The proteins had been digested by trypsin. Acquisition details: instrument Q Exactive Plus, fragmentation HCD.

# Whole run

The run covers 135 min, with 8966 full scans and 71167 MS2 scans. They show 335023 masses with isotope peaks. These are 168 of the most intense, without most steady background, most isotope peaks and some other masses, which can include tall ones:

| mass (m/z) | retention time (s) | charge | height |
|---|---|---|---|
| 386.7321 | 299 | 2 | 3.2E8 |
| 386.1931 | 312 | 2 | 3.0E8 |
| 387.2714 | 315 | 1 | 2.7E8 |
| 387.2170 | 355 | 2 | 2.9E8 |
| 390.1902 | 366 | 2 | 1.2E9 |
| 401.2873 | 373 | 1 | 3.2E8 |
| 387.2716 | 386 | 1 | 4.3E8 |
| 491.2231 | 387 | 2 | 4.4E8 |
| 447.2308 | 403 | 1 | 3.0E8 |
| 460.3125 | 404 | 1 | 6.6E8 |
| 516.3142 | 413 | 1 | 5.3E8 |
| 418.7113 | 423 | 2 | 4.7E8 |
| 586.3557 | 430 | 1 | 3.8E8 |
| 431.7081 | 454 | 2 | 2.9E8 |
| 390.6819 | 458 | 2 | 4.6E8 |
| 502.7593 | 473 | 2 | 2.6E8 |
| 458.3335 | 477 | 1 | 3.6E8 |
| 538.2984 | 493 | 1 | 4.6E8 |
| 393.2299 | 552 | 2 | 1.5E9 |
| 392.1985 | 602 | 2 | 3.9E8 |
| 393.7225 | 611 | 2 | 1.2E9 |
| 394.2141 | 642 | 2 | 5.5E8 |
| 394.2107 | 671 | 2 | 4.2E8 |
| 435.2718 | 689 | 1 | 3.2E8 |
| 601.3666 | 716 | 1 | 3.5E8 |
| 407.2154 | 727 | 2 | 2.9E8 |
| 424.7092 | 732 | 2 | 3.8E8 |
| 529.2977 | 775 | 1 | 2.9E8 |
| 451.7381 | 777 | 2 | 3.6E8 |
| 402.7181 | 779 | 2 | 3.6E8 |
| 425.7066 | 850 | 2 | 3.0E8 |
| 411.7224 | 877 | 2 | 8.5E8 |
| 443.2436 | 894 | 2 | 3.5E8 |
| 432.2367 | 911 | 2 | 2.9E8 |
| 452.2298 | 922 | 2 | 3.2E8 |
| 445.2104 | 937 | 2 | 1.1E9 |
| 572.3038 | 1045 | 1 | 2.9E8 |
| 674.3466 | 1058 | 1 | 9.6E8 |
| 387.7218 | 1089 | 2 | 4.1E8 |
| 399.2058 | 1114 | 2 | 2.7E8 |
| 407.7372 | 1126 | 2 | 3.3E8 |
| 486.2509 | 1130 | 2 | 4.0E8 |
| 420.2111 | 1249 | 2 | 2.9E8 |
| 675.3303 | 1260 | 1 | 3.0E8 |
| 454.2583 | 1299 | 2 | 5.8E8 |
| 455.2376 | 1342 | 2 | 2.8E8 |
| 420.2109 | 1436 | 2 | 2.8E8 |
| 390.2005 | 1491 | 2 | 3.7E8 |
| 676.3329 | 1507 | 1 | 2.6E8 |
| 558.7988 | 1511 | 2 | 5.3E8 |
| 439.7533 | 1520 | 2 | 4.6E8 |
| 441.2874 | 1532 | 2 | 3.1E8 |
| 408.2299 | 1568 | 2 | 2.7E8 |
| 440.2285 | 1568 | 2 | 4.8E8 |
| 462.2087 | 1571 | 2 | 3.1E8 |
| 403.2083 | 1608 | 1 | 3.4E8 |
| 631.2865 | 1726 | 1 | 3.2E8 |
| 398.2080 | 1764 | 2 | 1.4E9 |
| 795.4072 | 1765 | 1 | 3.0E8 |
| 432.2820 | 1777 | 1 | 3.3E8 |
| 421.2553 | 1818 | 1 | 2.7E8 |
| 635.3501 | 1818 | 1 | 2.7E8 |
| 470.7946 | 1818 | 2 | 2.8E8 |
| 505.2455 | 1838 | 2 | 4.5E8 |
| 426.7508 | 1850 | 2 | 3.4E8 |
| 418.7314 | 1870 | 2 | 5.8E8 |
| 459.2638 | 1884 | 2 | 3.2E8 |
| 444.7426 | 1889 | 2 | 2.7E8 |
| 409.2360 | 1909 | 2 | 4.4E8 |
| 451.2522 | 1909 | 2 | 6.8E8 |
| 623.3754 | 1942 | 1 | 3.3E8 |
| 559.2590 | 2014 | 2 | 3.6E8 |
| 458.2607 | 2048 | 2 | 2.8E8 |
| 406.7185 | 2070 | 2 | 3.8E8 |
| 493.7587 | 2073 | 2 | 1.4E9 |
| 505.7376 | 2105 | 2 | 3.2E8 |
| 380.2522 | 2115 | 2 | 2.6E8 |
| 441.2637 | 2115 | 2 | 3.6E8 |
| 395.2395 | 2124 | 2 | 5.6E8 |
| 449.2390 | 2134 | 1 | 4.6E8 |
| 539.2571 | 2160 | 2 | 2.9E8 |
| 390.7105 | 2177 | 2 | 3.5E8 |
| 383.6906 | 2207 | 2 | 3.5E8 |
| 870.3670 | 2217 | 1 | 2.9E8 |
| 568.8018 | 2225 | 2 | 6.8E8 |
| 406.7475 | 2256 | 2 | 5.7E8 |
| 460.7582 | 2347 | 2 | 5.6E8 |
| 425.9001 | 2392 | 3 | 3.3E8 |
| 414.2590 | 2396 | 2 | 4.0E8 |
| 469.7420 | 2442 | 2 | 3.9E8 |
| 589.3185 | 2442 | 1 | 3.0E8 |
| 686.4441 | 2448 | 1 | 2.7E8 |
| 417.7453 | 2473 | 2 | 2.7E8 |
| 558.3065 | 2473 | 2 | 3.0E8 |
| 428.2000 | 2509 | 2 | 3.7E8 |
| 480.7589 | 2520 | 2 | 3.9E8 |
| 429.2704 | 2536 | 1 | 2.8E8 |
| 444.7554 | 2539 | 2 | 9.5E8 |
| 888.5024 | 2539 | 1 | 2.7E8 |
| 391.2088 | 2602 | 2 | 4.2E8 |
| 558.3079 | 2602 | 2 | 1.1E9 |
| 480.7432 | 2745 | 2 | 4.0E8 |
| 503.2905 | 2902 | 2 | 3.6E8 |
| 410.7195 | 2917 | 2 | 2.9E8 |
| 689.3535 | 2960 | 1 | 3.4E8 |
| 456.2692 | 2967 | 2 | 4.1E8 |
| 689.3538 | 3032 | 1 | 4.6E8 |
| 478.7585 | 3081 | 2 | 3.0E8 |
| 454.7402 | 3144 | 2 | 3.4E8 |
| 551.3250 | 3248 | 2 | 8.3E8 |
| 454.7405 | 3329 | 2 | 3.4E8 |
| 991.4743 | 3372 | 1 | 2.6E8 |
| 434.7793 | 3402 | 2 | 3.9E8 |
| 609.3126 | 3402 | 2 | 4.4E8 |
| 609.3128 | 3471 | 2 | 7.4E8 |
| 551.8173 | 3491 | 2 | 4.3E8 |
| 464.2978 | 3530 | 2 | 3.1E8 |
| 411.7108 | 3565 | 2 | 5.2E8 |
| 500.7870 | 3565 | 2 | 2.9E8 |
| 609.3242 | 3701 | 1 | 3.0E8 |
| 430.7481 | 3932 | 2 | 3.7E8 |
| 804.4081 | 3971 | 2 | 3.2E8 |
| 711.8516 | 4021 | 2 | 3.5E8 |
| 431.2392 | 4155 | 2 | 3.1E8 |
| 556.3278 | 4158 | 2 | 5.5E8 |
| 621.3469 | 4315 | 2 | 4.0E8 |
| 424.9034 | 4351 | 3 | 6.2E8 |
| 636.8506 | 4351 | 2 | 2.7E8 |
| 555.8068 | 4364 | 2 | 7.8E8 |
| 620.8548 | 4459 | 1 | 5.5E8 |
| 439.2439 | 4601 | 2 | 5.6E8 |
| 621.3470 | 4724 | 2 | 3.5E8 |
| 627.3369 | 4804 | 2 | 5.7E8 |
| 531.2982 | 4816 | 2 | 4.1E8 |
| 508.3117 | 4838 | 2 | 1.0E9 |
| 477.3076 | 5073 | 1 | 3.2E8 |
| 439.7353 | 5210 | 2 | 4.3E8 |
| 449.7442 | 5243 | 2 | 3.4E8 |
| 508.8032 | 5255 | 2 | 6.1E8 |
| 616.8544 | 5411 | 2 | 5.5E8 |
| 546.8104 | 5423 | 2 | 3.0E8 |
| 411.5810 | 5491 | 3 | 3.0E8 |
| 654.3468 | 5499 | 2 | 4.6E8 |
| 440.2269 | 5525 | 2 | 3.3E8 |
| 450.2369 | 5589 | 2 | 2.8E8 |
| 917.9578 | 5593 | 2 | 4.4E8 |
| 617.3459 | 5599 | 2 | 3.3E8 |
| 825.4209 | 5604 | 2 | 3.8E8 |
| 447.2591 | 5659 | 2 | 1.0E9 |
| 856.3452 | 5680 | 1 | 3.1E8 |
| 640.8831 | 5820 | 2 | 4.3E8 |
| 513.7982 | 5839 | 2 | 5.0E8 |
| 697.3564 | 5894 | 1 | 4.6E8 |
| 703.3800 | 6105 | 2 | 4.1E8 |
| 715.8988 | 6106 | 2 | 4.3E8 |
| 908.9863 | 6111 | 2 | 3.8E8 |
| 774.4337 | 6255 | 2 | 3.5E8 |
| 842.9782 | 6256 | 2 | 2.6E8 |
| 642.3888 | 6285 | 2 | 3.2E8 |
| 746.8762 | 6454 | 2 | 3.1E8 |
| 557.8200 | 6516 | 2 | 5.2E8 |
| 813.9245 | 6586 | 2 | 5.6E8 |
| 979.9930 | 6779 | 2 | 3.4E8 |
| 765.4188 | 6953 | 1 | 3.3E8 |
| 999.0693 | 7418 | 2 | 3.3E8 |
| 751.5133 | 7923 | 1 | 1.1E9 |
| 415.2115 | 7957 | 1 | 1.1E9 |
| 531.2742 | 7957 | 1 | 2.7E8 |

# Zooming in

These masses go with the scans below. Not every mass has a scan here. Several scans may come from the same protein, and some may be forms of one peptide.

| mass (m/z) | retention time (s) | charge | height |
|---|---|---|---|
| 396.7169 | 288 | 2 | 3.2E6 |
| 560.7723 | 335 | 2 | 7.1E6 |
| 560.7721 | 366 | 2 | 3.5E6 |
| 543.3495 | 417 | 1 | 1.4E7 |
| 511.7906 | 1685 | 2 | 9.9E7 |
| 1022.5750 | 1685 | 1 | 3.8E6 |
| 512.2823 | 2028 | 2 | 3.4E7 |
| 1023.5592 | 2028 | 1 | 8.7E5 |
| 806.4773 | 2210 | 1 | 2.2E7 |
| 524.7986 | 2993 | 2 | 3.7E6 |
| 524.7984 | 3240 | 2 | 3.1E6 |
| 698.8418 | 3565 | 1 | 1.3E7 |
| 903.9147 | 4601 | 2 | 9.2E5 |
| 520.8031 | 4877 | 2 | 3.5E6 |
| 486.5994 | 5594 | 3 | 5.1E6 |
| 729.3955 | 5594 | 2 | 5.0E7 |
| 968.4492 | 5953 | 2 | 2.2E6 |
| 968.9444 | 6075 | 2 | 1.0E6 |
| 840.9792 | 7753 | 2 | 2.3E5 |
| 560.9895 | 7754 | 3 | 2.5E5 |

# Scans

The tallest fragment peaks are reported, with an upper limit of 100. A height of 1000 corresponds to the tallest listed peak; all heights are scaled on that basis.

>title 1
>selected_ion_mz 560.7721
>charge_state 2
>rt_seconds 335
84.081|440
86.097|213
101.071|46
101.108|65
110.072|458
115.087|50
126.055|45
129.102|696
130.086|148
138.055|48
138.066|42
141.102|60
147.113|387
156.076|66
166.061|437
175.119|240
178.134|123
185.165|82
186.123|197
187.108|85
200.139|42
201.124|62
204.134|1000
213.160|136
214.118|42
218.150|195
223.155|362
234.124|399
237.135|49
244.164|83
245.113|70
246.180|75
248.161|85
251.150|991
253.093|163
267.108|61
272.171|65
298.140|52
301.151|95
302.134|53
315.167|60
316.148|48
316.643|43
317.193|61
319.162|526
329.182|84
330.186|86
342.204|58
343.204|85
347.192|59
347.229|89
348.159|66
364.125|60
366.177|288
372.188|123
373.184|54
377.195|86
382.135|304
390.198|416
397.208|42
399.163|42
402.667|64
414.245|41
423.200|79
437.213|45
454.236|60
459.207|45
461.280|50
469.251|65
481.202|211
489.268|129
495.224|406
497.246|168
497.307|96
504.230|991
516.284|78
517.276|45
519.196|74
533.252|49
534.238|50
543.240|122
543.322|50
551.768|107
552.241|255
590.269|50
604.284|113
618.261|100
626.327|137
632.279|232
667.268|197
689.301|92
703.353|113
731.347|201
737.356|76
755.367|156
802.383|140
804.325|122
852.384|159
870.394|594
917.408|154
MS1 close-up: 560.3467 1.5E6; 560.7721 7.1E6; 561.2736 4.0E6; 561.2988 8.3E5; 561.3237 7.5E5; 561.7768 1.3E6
Peak identities: y1+ +K at 147.113, y2+ +G at 204.134, y3+ +N[Deamidated] at 319.162, y4+ +A at 390.198, y5+ +V at 489.268, y6+ +H at 626.327, y7+ +E at 755.367, y8+ +D at 870.394, y9++ +H at 504.230, b2+ +LH at 251.150, b3+ +D at 366.177, b4+ +E at 495.224, b5+ +H at 632.279, b5++ at 316.643, b6+ +V at 731.347, b7+ +A at 802.383, b8+ +N[Deamidated] at 917.408, b8++ at 459.207, y1-H2O+ at 129.102, y1-NH3+ at 130.086, y2-H2O+ at 186.123, y2-NH3+ at 187.108, y3-H2O+ at 301.151, y3-NH3+ at 302.134, y4-H2O+ at 372.188, y7-H2O+ at 737.356, y8-H2O+ at 852.384, a2+ at 223.155, a5+ at 604.284, a6+ at 703.353, parent-H2O++ at 551.768, int. HV at 237.135, int. HD at 253.093, int. EH at 267.108, int. HDE-H2O at 364.125, int. HDE at 382.135, int. HVAN[Deamidated] at 423.200, int. EHVA at 437.213, int. DEHV at 481.202, int. HDEH at 519.196, K-NH3 immonium at 84.081, L/I immonium at 86.097, K immonium at 101.108, H immonium at 110.072
Putative peptide: LHDEHVAN[Deamidated]GK (prob. 0.99)

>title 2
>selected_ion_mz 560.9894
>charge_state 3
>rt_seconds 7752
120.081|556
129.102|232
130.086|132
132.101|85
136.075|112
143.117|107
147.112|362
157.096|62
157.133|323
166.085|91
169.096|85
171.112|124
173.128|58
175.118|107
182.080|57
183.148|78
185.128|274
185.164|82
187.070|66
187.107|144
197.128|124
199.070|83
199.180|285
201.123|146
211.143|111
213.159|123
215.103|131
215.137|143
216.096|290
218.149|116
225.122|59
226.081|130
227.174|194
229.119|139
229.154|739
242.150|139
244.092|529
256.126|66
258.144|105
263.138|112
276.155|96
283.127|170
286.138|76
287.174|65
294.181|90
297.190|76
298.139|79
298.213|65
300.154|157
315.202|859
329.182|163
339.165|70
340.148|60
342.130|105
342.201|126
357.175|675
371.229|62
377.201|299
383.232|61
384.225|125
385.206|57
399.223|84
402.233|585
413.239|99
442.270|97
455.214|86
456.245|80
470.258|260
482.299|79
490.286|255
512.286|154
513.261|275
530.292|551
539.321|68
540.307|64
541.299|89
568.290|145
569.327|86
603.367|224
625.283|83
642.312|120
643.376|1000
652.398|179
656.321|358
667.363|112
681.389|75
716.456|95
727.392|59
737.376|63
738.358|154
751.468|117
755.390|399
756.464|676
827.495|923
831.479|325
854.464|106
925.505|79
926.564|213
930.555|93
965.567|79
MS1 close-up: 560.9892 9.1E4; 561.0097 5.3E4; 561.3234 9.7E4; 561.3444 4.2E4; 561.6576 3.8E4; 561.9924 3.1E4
Peak identities: y1+ +K at 147.112, y2+ +A at 218.149, y3+ +P at 315.202, y4+ +S at 402.233, y5+ +Q at 530.292, y6+ +L at 643.376, y7+ +L at 756.464, y8+ +A at 827.495, y9+ +V at 926.564, b2+ +NE at 244.092, b3+ +L at 357.175, b4+ +I at 470.258, b5+ +A at 541.299, b6+ +D at 656.321, b7+ +V at 755.390, b8+ +V at 854.464, y1-H2O+ at 129.102, y1-NH3+ at 130.086, y2-NH3+ at 201.123, y3-H2O+ at 297.190, y4-H2O+ at 384.225, y4-NH3+ at 385.206, y5-H2O+ at 512.286, y5-NH3+ at 513.261, b2-H2O+ at 226.081, b3-H2O+ at 339.165, b3-NH3+ at 340.148, b7-H2O+ at 737.376, b7-NH3+ at 738.358, a2+ at 216.096, a3+ at 329.182, a7+ at 727.392, int. VA-CO at 143.117, int. IA-CO at 157.133, int. PA at 169.096, int. VA at 171.112, int. IA at 185.128, int. AD at 187.070, int. DV-CO at 187.107, int. LI-CO at 199.180, int. DV at 215.103, int. LI at 227.174, int. LQ at 242.150, int. SPA at 256.126, int. ADV at 286.138, int. LIA at 298.213, int. IAD at 300.154, int. IADV at 399.223, int. LIAD at 413.239
Putative peptide: NELIADVVALLQSPAK (prob. 0.99)

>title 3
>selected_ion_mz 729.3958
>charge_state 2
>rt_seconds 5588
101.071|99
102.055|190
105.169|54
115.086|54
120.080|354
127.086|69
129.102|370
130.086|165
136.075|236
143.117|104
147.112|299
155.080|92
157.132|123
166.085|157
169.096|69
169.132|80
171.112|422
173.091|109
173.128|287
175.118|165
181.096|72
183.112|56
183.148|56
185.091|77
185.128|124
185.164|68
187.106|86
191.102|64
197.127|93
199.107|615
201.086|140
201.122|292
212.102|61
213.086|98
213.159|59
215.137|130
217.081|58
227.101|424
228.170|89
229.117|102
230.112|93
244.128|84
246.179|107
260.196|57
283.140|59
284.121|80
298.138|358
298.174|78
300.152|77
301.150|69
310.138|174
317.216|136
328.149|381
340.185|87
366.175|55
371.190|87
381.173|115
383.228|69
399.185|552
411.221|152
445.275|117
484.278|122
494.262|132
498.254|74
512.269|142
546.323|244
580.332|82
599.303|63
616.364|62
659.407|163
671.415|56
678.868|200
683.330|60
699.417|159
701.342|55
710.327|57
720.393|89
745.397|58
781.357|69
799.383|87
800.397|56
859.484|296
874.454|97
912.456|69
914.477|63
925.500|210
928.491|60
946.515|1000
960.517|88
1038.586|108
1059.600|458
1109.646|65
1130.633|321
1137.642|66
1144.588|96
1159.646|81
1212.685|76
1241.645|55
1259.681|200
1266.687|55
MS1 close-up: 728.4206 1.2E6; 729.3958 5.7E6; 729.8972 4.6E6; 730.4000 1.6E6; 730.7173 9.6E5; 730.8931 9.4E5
Peak identities: y1+ +K at 147.112, y2+ +I at 260.196, y6+ at 616.364, y8+ +EE at 874.454, y11+ +GNV at 1144.588, y13++ +VL at 678.868, b2+ +TV at 201.122, y1-H2O+ at 129.102, y1-NH3+ at 130.086, b2-H2O+ at 183.112, a2+ at 173.128, parent-H2O++ at 720.393, E immonium at 102.055
Putative peptide: TVLGNVEEGVAEIK (prob. 0.90)

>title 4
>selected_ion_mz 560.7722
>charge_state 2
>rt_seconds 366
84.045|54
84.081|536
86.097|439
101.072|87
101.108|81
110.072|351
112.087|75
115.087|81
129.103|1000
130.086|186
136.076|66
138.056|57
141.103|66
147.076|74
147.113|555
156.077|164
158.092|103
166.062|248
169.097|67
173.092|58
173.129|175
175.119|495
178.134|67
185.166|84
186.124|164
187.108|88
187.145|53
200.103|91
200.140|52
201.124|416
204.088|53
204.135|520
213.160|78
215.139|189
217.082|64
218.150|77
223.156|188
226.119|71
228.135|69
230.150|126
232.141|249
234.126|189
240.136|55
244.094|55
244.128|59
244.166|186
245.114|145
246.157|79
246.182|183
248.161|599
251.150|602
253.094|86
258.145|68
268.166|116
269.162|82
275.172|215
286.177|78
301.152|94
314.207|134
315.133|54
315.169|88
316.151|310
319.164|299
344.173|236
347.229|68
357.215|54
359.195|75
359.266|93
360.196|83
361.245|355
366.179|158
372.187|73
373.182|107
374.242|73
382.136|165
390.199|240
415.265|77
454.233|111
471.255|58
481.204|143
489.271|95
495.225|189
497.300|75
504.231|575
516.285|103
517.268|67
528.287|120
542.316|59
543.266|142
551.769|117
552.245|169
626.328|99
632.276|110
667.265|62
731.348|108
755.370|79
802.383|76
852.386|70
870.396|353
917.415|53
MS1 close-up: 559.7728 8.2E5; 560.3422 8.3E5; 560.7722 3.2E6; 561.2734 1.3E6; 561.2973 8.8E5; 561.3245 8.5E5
Same precursor as scan 1. Recurring here: that scan's y2+, y3+, y4+, y5+, y6+, y7+, y8+ and y9++.
Peak identities: y1+ +K at 147.113, y2+ +G at 204.135, y3+ +N[Deamidated] at 319.164, y4+ +A at 390.199, y5+ +V at 489.271, y6+ +H at 626.328, y7+ +E at 755.370, y8+ +D at 870.396, y9++ +H at 504.231, b2+ +LH at 251.150, b3+ +D at 366.179, b4+ +E at 495.225, b5+ +H at 632.276, b6+ +V at 731.348, b7+ +A at 802.383, b8+ +N[Deamidated] at 917.415, y1-H2O+ at 129.103, y1-NH3+ at 130.086, y2-H2O+ at 186.124, y2-NH3+ at 187.108, y3-H2O+ at 301.152, y4-H2O+ at 372.187, y8-H2O+ at 852.386, a2+ at 223.156, parent-H2O++ at 551.769, int. AN[Deamidated]G at 244.094, int. HDE at 382.136, int. DEHV at 481.204, E-H2O immonium at 84.045, K-NH3 immonium at 84.081, L/I immonium at 86.097, K immonium at 101.108, H immonium at 110.072
Putative peptide: LHDEHVAN[Deamidated]GK (prob. 0.99)

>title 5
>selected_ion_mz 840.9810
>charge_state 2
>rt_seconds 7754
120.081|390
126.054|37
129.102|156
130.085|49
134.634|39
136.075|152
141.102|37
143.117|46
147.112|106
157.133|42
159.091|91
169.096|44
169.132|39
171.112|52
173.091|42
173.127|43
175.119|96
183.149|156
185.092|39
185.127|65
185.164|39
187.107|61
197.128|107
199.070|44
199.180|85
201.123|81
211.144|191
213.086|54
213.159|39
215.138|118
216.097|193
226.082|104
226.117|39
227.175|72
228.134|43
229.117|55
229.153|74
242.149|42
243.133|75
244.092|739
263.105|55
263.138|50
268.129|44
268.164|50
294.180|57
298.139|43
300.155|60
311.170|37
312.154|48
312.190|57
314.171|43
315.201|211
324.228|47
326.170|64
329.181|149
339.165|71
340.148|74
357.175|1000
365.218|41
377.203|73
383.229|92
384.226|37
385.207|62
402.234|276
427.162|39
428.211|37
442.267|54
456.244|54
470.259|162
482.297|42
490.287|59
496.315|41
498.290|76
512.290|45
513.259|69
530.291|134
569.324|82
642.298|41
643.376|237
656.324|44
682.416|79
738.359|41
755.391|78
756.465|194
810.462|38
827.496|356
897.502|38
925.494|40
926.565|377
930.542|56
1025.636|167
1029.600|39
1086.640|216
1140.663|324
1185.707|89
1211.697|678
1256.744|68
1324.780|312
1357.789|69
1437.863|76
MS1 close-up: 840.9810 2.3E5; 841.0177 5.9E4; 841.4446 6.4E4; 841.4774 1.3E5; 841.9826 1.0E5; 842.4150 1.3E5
The same neutral mass as scan 2, at another charge and at about the same time. The peaks in common include scan 2's y1+, y3+, y4+, y5+, y6+, y7+, y8+ and y9+.
Peak identities: y1+ +K at 147.112, y3+ +PA at 315.201, y4+ +S at 402.234, y5+ +Q at 530.291, y6+ +L at 643.376, y7+ +L at 756.465, y8+ +A at 827.496, y9+ +V at 926.565, y10+ +V at 1025.636, y11+ +D at 1140.663, y12+ +A at 1211.697, y13+ +I at 1324.780, y14+ +L at 1437.863, b2+ +NE at 244.092, b3+ +L at 357.175, b4+ +I at 470.259, b6+ +AD at 656.324, b7+ +V at 755.391, b9+ +VA at 925.494, y1-H2O+ at 129.102, y1-NH3+ at 130.085, y2-NH3+ at 201.123, y4-H2O+ at 384.226, y4-NH3+ at 385.207, y8-NH3+ at 810.462, b2-H2O+ at 226.082, b3-H2O+ at 339.165, b3-NH3+ at 340.148, b7-NH3+ at 738.359, a2+ at 216.097, a3+ at 329.181, a4+ at 442.267, a9+ at 897.502, int. PA-CO at 141.102, int. VA-CO at 143.117, int. IA-CO at 157.133, int. PA at 169.096, int. VA at 171.112, int. SP at 185.092, int. IA at 185.127, int. LI-CO at 199.180, int. EL-CO at 215.138, int. LI at 227.175, int. LQ at 242.149, int. EL at 243.133, int. IAD at 300.155, int. DVV at 314.171
Putative peptide: NELIADVVALLQSPAK (prob. 0.99)

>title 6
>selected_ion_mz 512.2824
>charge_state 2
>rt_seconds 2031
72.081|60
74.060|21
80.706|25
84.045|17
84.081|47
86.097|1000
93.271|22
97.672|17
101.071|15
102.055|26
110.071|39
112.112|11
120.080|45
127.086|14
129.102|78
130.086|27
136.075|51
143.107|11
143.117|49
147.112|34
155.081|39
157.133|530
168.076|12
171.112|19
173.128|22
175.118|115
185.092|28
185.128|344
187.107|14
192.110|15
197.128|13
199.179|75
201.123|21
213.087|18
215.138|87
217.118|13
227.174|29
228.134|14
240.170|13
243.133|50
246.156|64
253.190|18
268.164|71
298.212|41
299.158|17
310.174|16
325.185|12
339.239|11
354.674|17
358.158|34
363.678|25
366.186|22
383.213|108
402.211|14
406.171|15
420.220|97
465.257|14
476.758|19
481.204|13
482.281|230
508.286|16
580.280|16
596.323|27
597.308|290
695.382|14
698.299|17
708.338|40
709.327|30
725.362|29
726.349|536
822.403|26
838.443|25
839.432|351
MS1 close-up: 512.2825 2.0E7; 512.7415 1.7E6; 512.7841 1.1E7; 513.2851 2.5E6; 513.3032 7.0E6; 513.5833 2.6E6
Peak identities: y1+ +R at 175.118, y2+ +A at 246.156, y3+ +H at 383.213, y4+ +V at 482.281, y5+ +N[Deamidated] at 597.308, y5++ at 299.158, y6+ +E at 726.349, y6++ at 363.678, y7+ +I at 839.432, y7++ at 420.220, y8++ +L at 476.758, b2+ +AL at 185.128, b3+ +I at 298.212, y3-NH3+ at 366.186, y4-NH3+ at 465.257, y5-NH3+ at 580.280, y6-H2O+ at 708.338, y6-NH3+ at 709.327, y6-H2O++ at 354.674, y7-NH3+ at 822.403, a2+ at 157.133, int. LI-CO at 199.179, int. IE-CO at 215.138, int. LI at 227.174, int. IE at 243.133, int. IEN[Deamidated] at 358.158, int. EN[Deamidated]VH at 481.204, V immonium at 72.081, E-H2O immonium at 84.045, L/I immonium at 86.097, E immonium at 102.055, H immonium at 110.071
Putative peptide: ALIEN[Deamidated]VHAR (prob. 0.99)

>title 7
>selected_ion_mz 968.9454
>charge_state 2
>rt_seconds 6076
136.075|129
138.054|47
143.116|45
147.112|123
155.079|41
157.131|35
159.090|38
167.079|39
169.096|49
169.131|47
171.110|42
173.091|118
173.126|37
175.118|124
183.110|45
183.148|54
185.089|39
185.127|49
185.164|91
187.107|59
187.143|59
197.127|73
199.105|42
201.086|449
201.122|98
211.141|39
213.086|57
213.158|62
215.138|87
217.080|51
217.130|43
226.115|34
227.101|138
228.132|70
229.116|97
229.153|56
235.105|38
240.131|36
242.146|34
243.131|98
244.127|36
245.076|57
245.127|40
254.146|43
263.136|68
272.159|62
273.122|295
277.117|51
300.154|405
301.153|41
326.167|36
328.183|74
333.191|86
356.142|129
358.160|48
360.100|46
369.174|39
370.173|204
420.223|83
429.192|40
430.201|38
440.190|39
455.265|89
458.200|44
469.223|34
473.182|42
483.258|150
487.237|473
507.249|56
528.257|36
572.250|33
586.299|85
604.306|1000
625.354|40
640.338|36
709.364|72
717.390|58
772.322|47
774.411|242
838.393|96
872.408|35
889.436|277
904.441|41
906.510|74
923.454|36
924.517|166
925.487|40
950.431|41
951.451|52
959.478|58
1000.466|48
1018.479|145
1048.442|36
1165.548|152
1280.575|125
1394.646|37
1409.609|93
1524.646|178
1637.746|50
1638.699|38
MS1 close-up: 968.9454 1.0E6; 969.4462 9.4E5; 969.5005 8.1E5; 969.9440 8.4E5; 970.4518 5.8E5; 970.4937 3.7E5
Peak identities: y1+ +K at 147.112, y2+ +W at 333.191, y3+ +S at 420.223, y4+ +S at 507.249, y5+ +P at 604.306, y6+ +I at 717.390, y7+ +G at 774.411, y8+ +N[Deamidated] at 889.436, y9+ +E at 1018.479, y10+ +F at 1165.548, y11+ +D at 1280.575, y12+ +E at 1409.609, y13+ +N[Deamidated] at 1524.646, b2+ +AE at 201.086, b3+ +V at 300.154, b9+ at 1048.442, y5-H2O+ at 586.299, y8-NH3+ at 872.408, y9-H2O+ at 1000.466, a2+ at 173.091, a3+ at 272.159, int. GI-CO at 143.116, int. PS-H2O at 167.079, int. GI at 171.110, int. IP-CO at 183.148, int. PS at 185.089, int. VL-CO at 185.164, int. EV-CO at 201.122, int. IP at 211.141, int. VL at 213.158, int. N[Deamidated]E-CO at 217.080, int. EV at 229.116, int. N[Deamidated]E at 245.076, int. FE at 277.117, int. VLN[Deamidated] at 328.183, int. LN[Deamidated]E at 358.160, int. N[Deamidated]ED at 360.100, int. PSSW at 458.200, int. LN[Deamidated]ED at 473.182, W immonium at 159.090
Putative peptide: AEVLN[Deamidated]EDFEN[Deamidated]GIPSSWK (prob. 0.99)

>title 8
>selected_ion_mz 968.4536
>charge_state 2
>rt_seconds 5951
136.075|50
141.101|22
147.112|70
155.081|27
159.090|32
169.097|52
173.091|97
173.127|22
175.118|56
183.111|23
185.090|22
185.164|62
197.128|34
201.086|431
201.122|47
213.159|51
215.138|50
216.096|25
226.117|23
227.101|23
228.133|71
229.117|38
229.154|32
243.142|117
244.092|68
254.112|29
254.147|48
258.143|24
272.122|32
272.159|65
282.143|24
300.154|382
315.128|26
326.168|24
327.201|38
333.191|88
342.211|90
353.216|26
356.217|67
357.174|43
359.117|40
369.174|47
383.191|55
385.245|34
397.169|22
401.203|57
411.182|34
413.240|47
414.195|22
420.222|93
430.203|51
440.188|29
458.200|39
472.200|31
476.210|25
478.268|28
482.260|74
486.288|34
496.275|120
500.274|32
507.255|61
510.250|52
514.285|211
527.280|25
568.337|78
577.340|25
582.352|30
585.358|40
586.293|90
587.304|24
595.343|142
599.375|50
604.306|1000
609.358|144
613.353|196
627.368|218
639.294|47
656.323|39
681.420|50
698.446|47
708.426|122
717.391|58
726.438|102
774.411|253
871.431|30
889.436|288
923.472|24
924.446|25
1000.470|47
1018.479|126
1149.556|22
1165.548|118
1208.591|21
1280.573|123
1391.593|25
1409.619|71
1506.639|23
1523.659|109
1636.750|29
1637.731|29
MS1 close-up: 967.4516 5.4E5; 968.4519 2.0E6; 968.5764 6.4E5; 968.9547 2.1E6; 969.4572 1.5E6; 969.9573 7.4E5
Relative to scan 7, this peptide measures about 0.98 Da lighter. Recurring here: that scan's y5+, y6+, y7+, y8+, y9+, y10+, y11+ and y12+. Moved by the same mass: scan 7's y13+ to 1523.659.
Peak identities: y1+ +K at 147.112, y2+ +W at 333.191, y3+ +S at 420.222, y4+ +S at 507.255, y5+ +P at 604.306, y6+ +I at 717.391, y7+ +G at 774.411, y8+ +N[Deamidated] at 889.436, y9+ +E at 1018.479, y10+ +F at 1165.548, y11+ +D at 1280.573, y12+ +E at 1409.619, y13+ +N at 1523.659, y14+ +L at 1636.750, b2+ +AE at 201.086, b3+ +V at 300.154, b4+ +L at 413.240, b5+ +N at 527.280, b6+ +E at 656.323, y5-H2O+ at 586.293, y8-H2O+ at 871.431, y9-H2O+ at 1000.470, y12-H2O+ at 1391.593, y13-NH3+ at 1506.639, b3-H2O+ at 282.143, b5-NH3+ at 510.250, b6-NH3+ at 639.294, a2+ at 173.091, a3+ at 272.159, a4+ at 385.245, int. PS at 185.090, int. VL-CO at 185.164, int. EV-CO at 201.122, int. VL at 213.159, int. NE-CO at 216.096, int. LN at 228.133, int. EV at 229.117, int. NE at 244.092, int. PSS-H2O at 254.112, int. PSS at 272.122, int. VLN at 327.201, int. LNE at 357.174, int. NED at 359.117, int. N[Deamidated]GIP at 383.191, int. PSSW at 458.200, int. LNED at 472.200, W immonium at 159.090
Putative peptide: AEVLNEDFEN[Deamidated]GIPSSWK (prob. 0.99)

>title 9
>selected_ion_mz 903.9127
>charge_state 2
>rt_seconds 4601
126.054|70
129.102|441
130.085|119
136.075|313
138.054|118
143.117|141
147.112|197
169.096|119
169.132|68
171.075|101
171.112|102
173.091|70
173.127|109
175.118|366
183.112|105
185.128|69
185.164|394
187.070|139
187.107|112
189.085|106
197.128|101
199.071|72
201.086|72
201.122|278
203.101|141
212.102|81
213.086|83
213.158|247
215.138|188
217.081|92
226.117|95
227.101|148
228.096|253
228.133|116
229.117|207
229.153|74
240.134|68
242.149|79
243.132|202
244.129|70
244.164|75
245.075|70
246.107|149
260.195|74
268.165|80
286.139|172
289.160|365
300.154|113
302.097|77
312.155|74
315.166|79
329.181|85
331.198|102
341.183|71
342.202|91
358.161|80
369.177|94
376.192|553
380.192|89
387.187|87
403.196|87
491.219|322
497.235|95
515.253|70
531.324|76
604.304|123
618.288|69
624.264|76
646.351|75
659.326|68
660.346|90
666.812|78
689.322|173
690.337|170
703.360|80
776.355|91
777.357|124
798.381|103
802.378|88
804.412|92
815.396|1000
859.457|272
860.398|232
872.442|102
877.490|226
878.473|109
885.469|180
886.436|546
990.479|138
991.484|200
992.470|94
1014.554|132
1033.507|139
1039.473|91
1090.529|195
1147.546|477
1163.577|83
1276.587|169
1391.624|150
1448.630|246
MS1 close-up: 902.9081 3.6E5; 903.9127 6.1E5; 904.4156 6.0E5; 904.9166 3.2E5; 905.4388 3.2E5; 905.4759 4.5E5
Peak identities: y1+ +R at 175.118, y2+ +N at 289.160, y3+ +S at 376.192, y4+ +D at 491.219, y5+ +L at 604.304, y7+ +PN at 815.396, y8+ +A at 886.436, y9+ +F at 1033.507, y10+ +G at 1090.529, y11+ +G at 1147.546, y12+ +E at 1276.587, y13+ +D at 1391.624, y14+ +G at 1448.630, y17++ +TGL at 860.398, b2+ +ST at 189.085, b3+ +G at 246.107, y7-NH3+ at 798.381, b2-H2O+ at 171.075, b3-H2O+ at 228.096, b4-H2O+ at 341.183, int. GLG at 228.133, int. LGD at 286.139, int. GDE at 302.097, int. TGLG at 329.181
Putative peptide: STGLGDEGGFAPNLDSNR (prob. 0.99)

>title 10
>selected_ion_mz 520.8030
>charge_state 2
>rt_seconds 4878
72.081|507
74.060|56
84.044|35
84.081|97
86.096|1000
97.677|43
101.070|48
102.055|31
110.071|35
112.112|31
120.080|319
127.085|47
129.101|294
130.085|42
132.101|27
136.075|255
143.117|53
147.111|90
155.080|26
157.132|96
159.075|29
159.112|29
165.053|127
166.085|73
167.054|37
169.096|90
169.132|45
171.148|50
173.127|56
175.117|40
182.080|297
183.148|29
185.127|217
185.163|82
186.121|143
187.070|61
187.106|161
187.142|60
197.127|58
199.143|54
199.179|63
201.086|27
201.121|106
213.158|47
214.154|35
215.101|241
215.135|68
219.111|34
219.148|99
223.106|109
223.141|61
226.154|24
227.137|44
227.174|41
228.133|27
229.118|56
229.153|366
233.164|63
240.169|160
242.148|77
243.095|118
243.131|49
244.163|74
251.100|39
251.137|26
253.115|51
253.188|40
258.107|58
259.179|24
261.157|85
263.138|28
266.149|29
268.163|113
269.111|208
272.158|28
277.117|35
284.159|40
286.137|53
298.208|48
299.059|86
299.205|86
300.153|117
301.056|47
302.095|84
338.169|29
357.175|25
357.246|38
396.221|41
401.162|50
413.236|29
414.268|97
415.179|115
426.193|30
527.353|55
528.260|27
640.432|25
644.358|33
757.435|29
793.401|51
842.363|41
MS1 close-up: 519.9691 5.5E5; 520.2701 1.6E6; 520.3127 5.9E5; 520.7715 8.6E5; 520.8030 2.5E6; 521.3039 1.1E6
Peak identities: y1+ +L at 132.101, y2+ +P at 229.153, y3+ +K at 357.246, y4+ +G at 414.268, y5+ +I at 527.353, y6+ +L at 640.432, b2+ +VD at 215.101, b3+ +A at 286.137, b4+ +D at 401.162, a2+ at 187.106, int. IGK at 299.205, int. ADL at 300.153, int. DAD at 302.095, int. ADLI at 413.236, int. DADL at 415.179, V immonium at 72.081, K-NH3 immonium at 84.081, L/I immonium at 86.096
Putative peptide: VDADLIGKPL (prob. 0.95)

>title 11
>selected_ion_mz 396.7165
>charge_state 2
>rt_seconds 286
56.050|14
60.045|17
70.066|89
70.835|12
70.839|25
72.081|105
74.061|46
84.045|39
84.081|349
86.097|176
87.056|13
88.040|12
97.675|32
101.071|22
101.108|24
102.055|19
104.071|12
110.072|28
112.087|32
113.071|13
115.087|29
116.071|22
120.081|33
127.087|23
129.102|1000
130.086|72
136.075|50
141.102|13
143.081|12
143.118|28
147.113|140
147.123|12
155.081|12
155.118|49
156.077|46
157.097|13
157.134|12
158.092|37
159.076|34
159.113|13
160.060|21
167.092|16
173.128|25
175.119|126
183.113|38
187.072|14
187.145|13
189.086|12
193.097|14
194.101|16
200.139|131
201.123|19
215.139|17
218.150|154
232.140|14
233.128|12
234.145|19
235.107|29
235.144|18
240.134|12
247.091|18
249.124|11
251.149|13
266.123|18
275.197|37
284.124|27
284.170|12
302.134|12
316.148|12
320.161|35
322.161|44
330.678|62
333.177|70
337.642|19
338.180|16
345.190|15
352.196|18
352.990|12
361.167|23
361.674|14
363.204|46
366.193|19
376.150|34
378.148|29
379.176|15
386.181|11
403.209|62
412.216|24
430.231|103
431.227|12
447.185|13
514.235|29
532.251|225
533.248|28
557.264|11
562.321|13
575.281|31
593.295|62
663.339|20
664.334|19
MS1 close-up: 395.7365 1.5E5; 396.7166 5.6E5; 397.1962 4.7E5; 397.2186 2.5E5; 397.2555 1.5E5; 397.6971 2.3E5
Peak identities: y1+ +K at 147.113, y2+ +A at 218.150, y3+ +N[Deamidated] at 333.177, y4+ +P at 430.231, y5+ +Y at 593.295, y6+ +A at 664.334, b2+ +KA at 200.139, b3+ +Y at 363.204, b5+ +PN[Deamidated] at 575.281, y1-H2O+ at 129.102, y1-NH3+ at 130.086, y2-NH3+ at 201.123, y3-NH3+ at 316.148, y4-H2O+ at 412.216, b2-NH3+ at 183.113, b3-H2O+ at 345.190, a1+ at 101.108, int. PN[Deamidated]A at 284.124, int. YPN[Deamidated] at 376.150, int. AYPN[Deamidated] at 447.185, P immonium at 70.066, K-NH3 immonium at 84.081, Y immonium at 136.075
Putative peptide: KAYPN[Deamidated]AK (prob. 0.99)

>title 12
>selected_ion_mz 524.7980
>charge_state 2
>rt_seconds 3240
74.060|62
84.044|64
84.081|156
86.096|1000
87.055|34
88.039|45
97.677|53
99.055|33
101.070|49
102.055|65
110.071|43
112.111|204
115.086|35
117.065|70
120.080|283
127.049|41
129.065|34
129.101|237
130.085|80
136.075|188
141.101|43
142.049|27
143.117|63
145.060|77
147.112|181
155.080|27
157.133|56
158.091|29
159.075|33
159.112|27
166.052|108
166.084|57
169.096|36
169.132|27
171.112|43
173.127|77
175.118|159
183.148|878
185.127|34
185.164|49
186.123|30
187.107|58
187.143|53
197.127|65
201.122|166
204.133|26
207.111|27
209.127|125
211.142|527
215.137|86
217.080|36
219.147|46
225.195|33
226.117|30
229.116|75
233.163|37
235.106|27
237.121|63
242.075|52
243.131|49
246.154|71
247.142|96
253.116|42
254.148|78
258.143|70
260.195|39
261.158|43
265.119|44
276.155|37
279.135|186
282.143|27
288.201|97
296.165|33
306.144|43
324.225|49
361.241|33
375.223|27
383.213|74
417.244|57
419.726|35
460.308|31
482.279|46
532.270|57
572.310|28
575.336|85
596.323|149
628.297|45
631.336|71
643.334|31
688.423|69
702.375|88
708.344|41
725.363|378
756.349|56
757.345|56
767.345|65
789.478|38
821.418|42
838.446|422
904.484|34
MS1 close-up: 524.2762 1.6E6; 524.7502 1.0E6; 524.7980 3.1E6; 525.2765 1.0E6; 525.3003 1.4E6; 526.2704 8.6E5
Against scan 6, this peptide measures about 25.03 Da heavier. The peaks in common include that scan's y1+, y2+, y3+ and y4+.
Peak identities: y1+ +R at 175.118, y2+ +A at 246.154, y3+ +H at 383.213, y4+ +V at 482.279, y5+ +N at 596.323, y6+ +E at 725.363, y7+ +I at 838.446, y7++ at 419.726, b2+ +[Delta:H(2)C(2)]-AL at 211.142, b3+ +I at 324.225, y1-NH3+ at 158.091, y7-NH3+ at 821.418, a2+ at 183.148, int. IE-CO at 215.137, int. IE at 243.131, E-H2O immonium at 84.044, L/I immonium at 86.096, N immonium at 87.055, E immonium at 102.055, H immonium at 110.071
Putative peptide: [Delta:H(2)C(2)]-ALIENVHAR (prob. 0.70)

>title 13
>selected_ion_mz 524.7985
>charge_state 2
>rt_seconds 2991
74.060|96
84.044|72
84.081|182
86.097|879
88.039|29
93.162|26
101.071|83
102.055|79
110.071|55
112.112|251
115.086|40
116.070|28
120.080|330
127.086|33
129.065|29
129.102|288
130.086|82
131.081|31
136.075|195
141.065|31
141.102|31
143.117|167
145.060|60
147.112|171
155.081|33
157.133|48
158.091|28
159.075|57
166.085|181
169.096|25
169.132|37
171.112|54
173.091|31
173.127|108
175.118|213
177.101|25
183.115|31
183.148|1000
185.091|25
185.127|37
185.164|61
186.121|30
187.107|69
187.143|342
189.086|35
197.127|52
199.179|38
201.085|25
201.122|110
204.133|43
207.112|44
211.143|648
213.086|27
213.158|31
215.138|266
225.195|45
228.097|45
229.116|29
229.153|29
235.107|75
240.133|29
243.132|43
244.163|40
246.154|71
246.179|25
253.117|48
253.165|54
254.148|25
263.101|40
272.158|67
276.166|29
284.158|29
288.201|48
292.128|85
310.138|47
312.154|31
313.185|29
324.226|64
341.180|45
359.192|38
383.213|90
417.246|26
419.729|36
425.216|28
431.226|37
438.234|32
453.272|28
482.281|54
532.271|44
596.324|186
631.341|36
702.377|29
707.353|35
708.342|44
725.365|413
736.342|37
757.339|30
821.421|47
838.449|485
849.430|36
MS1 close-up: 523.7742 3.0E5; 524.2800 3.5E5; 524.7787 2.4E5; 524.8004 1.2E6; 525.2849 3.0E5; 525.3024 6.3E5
Against scan 6, this peptide measures about 25.03 Da heavier. Shared peaks include that scan's y1+, y2+, y3+ and y4+.
Peak identities: y1+ +R at 175.118, y2+ +A at 246.154, y3+ +H at 383.213, y4+ +V at 482.281, y5+ +N at 596.324, y6+ +E at 725.365, y7+ +I at 838.449, y7++ at 419.729, b2+ +[Delta:H(2)C(2)]-AL at 211.143, b3+ +I at 324.226, b4+ +E at 453.272, y1-NH3+ at 158.091, y6-H2O+ at 707.353, y6-NH3+ at 708.342, y7-NH3+ at 821.421, a2+ at 183.148, int. IE-CO at 215.138, int. IE at 243.132, E-H2O immonium at 84.044, L/I immonium at 86.097, E immonium at 102.055, H immonium at 110.071
Putative peptide: [Delta:H(2)C(2)]-ALIENVHAR (prob. 0.75)

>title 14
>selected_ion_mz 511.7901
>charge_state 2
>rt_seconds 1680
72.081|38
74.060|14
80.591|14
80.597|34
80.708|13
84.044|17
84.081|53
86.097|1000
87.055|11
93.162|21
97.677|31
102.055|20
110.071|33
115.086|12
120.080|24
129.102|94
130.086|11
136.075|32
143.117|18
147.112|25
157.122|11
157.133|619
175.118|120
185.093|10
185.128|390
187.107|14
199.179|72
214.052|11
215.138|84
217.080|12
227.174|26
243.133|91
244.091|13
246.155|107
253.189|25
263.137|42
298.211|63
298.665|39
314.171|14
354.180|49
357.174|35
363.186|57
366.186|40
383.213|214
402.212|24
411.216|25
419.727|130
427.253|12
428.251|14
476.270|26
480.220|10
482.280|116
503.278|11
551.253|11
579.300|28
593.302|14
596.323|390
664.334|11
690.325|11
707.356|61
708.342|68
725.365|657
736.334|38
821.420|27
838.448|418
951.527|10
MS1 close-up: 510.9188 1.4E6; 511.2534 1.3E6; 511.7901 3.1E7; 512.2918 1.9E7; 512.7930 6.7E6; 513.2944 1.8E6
Compared with scan 6, this peptide measures about 0.98 Da lighter. Recurring here: scan 6's b2+, b3+, y1+, y2+, y3+ and y4+. Moved by the same mass, divided by the ion's charge: scan 6's y5+ to 596.323, y5++ to 298.665, y6+ to 725.365, y6++ to 363.186, y7+ to 838.448.
Peak identities: y1+ +R at 175.118, y2+ +A at 246.155, y3+ +H at 383.213, y4+ +V at 482.280, y5+ +N at 596.323, y5++ at 298.665, y6+ +E at 725.365, y6++ at 363.186, y7+ +I at 838.448, y7++ at 419.727, y8+ +L at 951.527, y8++ at 476.270, b2+ +AL at 185.128, b3+ +I at 298.211, b4+ +E at 427.253, y3-NH3+ at 366.186, y5-NH3+ at 579.300, y6-H2O+ at 707.356, y6-NH3+ at 708.342, y6-H2O++ at 354.180, y7-NH3+ at 821.420, y7-NH3++ at 411.216, a2+ at 157.133, parent-NH3++ at 503.278, int. LI-CO at 199.179, int. IE-CO at 215.138, int. LI at 227.174, int. IE at 243.133, int. EN at 244.091, int. IEN at 357.174, int. ENVH at 480.220, V immonium at 72.081, E-H2O immonium at 84.044, L/I immonium at 86.097, N immonium at 87.055, E immonium at 102.055, H immonium at 110.071
Putative peptide: ALIENVHAR (prob. 0.99)

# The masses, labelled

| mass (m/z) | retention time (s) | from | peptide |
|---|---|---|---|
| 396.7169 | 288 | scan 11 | KAYPN[Deamidated]AK |
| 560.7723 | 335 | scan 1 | LHDEHVAN[Deamidated]GK |
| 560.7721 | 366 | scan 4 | LHDEHVAN[Deamidated]GK |
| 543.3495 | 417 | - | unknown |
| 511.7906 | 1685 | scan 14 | ALIENVHAR |
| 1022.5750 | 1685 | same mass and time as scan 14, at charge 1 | ALIENVHAR |
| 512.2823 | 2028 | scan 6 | ALIEN[Deamidated]VHAR |
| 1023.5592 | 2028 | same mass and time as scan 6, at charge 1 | ALIEN[Deamidated]VHAR |
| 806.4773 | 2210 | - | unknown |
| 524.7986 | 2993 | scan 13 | [Delta:H(2)C(2)]-ALIENVHAR (uncertain) |
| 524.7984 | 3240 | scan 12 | [Delta:H(2)C(2)]-ALIENVHAR (uncertain) |
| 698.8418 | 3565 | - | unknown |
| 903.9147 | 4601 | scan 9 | STGLGDEGGFAPNLDSNR |
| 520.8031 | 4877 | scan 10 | VDADLIGKPL |
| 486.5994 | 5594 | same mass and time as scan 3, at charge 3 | TVLGNVEEGVAEIK |
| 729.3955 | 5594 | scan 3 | TVLGNVEEGVAEIK |
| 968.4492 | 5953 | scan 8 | AEVLNEDFEN[Deamidated]GIPSSWK |
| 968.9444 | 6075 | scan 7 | AEVLN[Deamidated]EDFEN[Deamidated]GIPSSWK |
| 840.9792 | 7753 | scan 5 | NELIADVVALLQSPAK |
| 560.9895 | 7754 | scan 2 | NELIADVVALLQSPAK |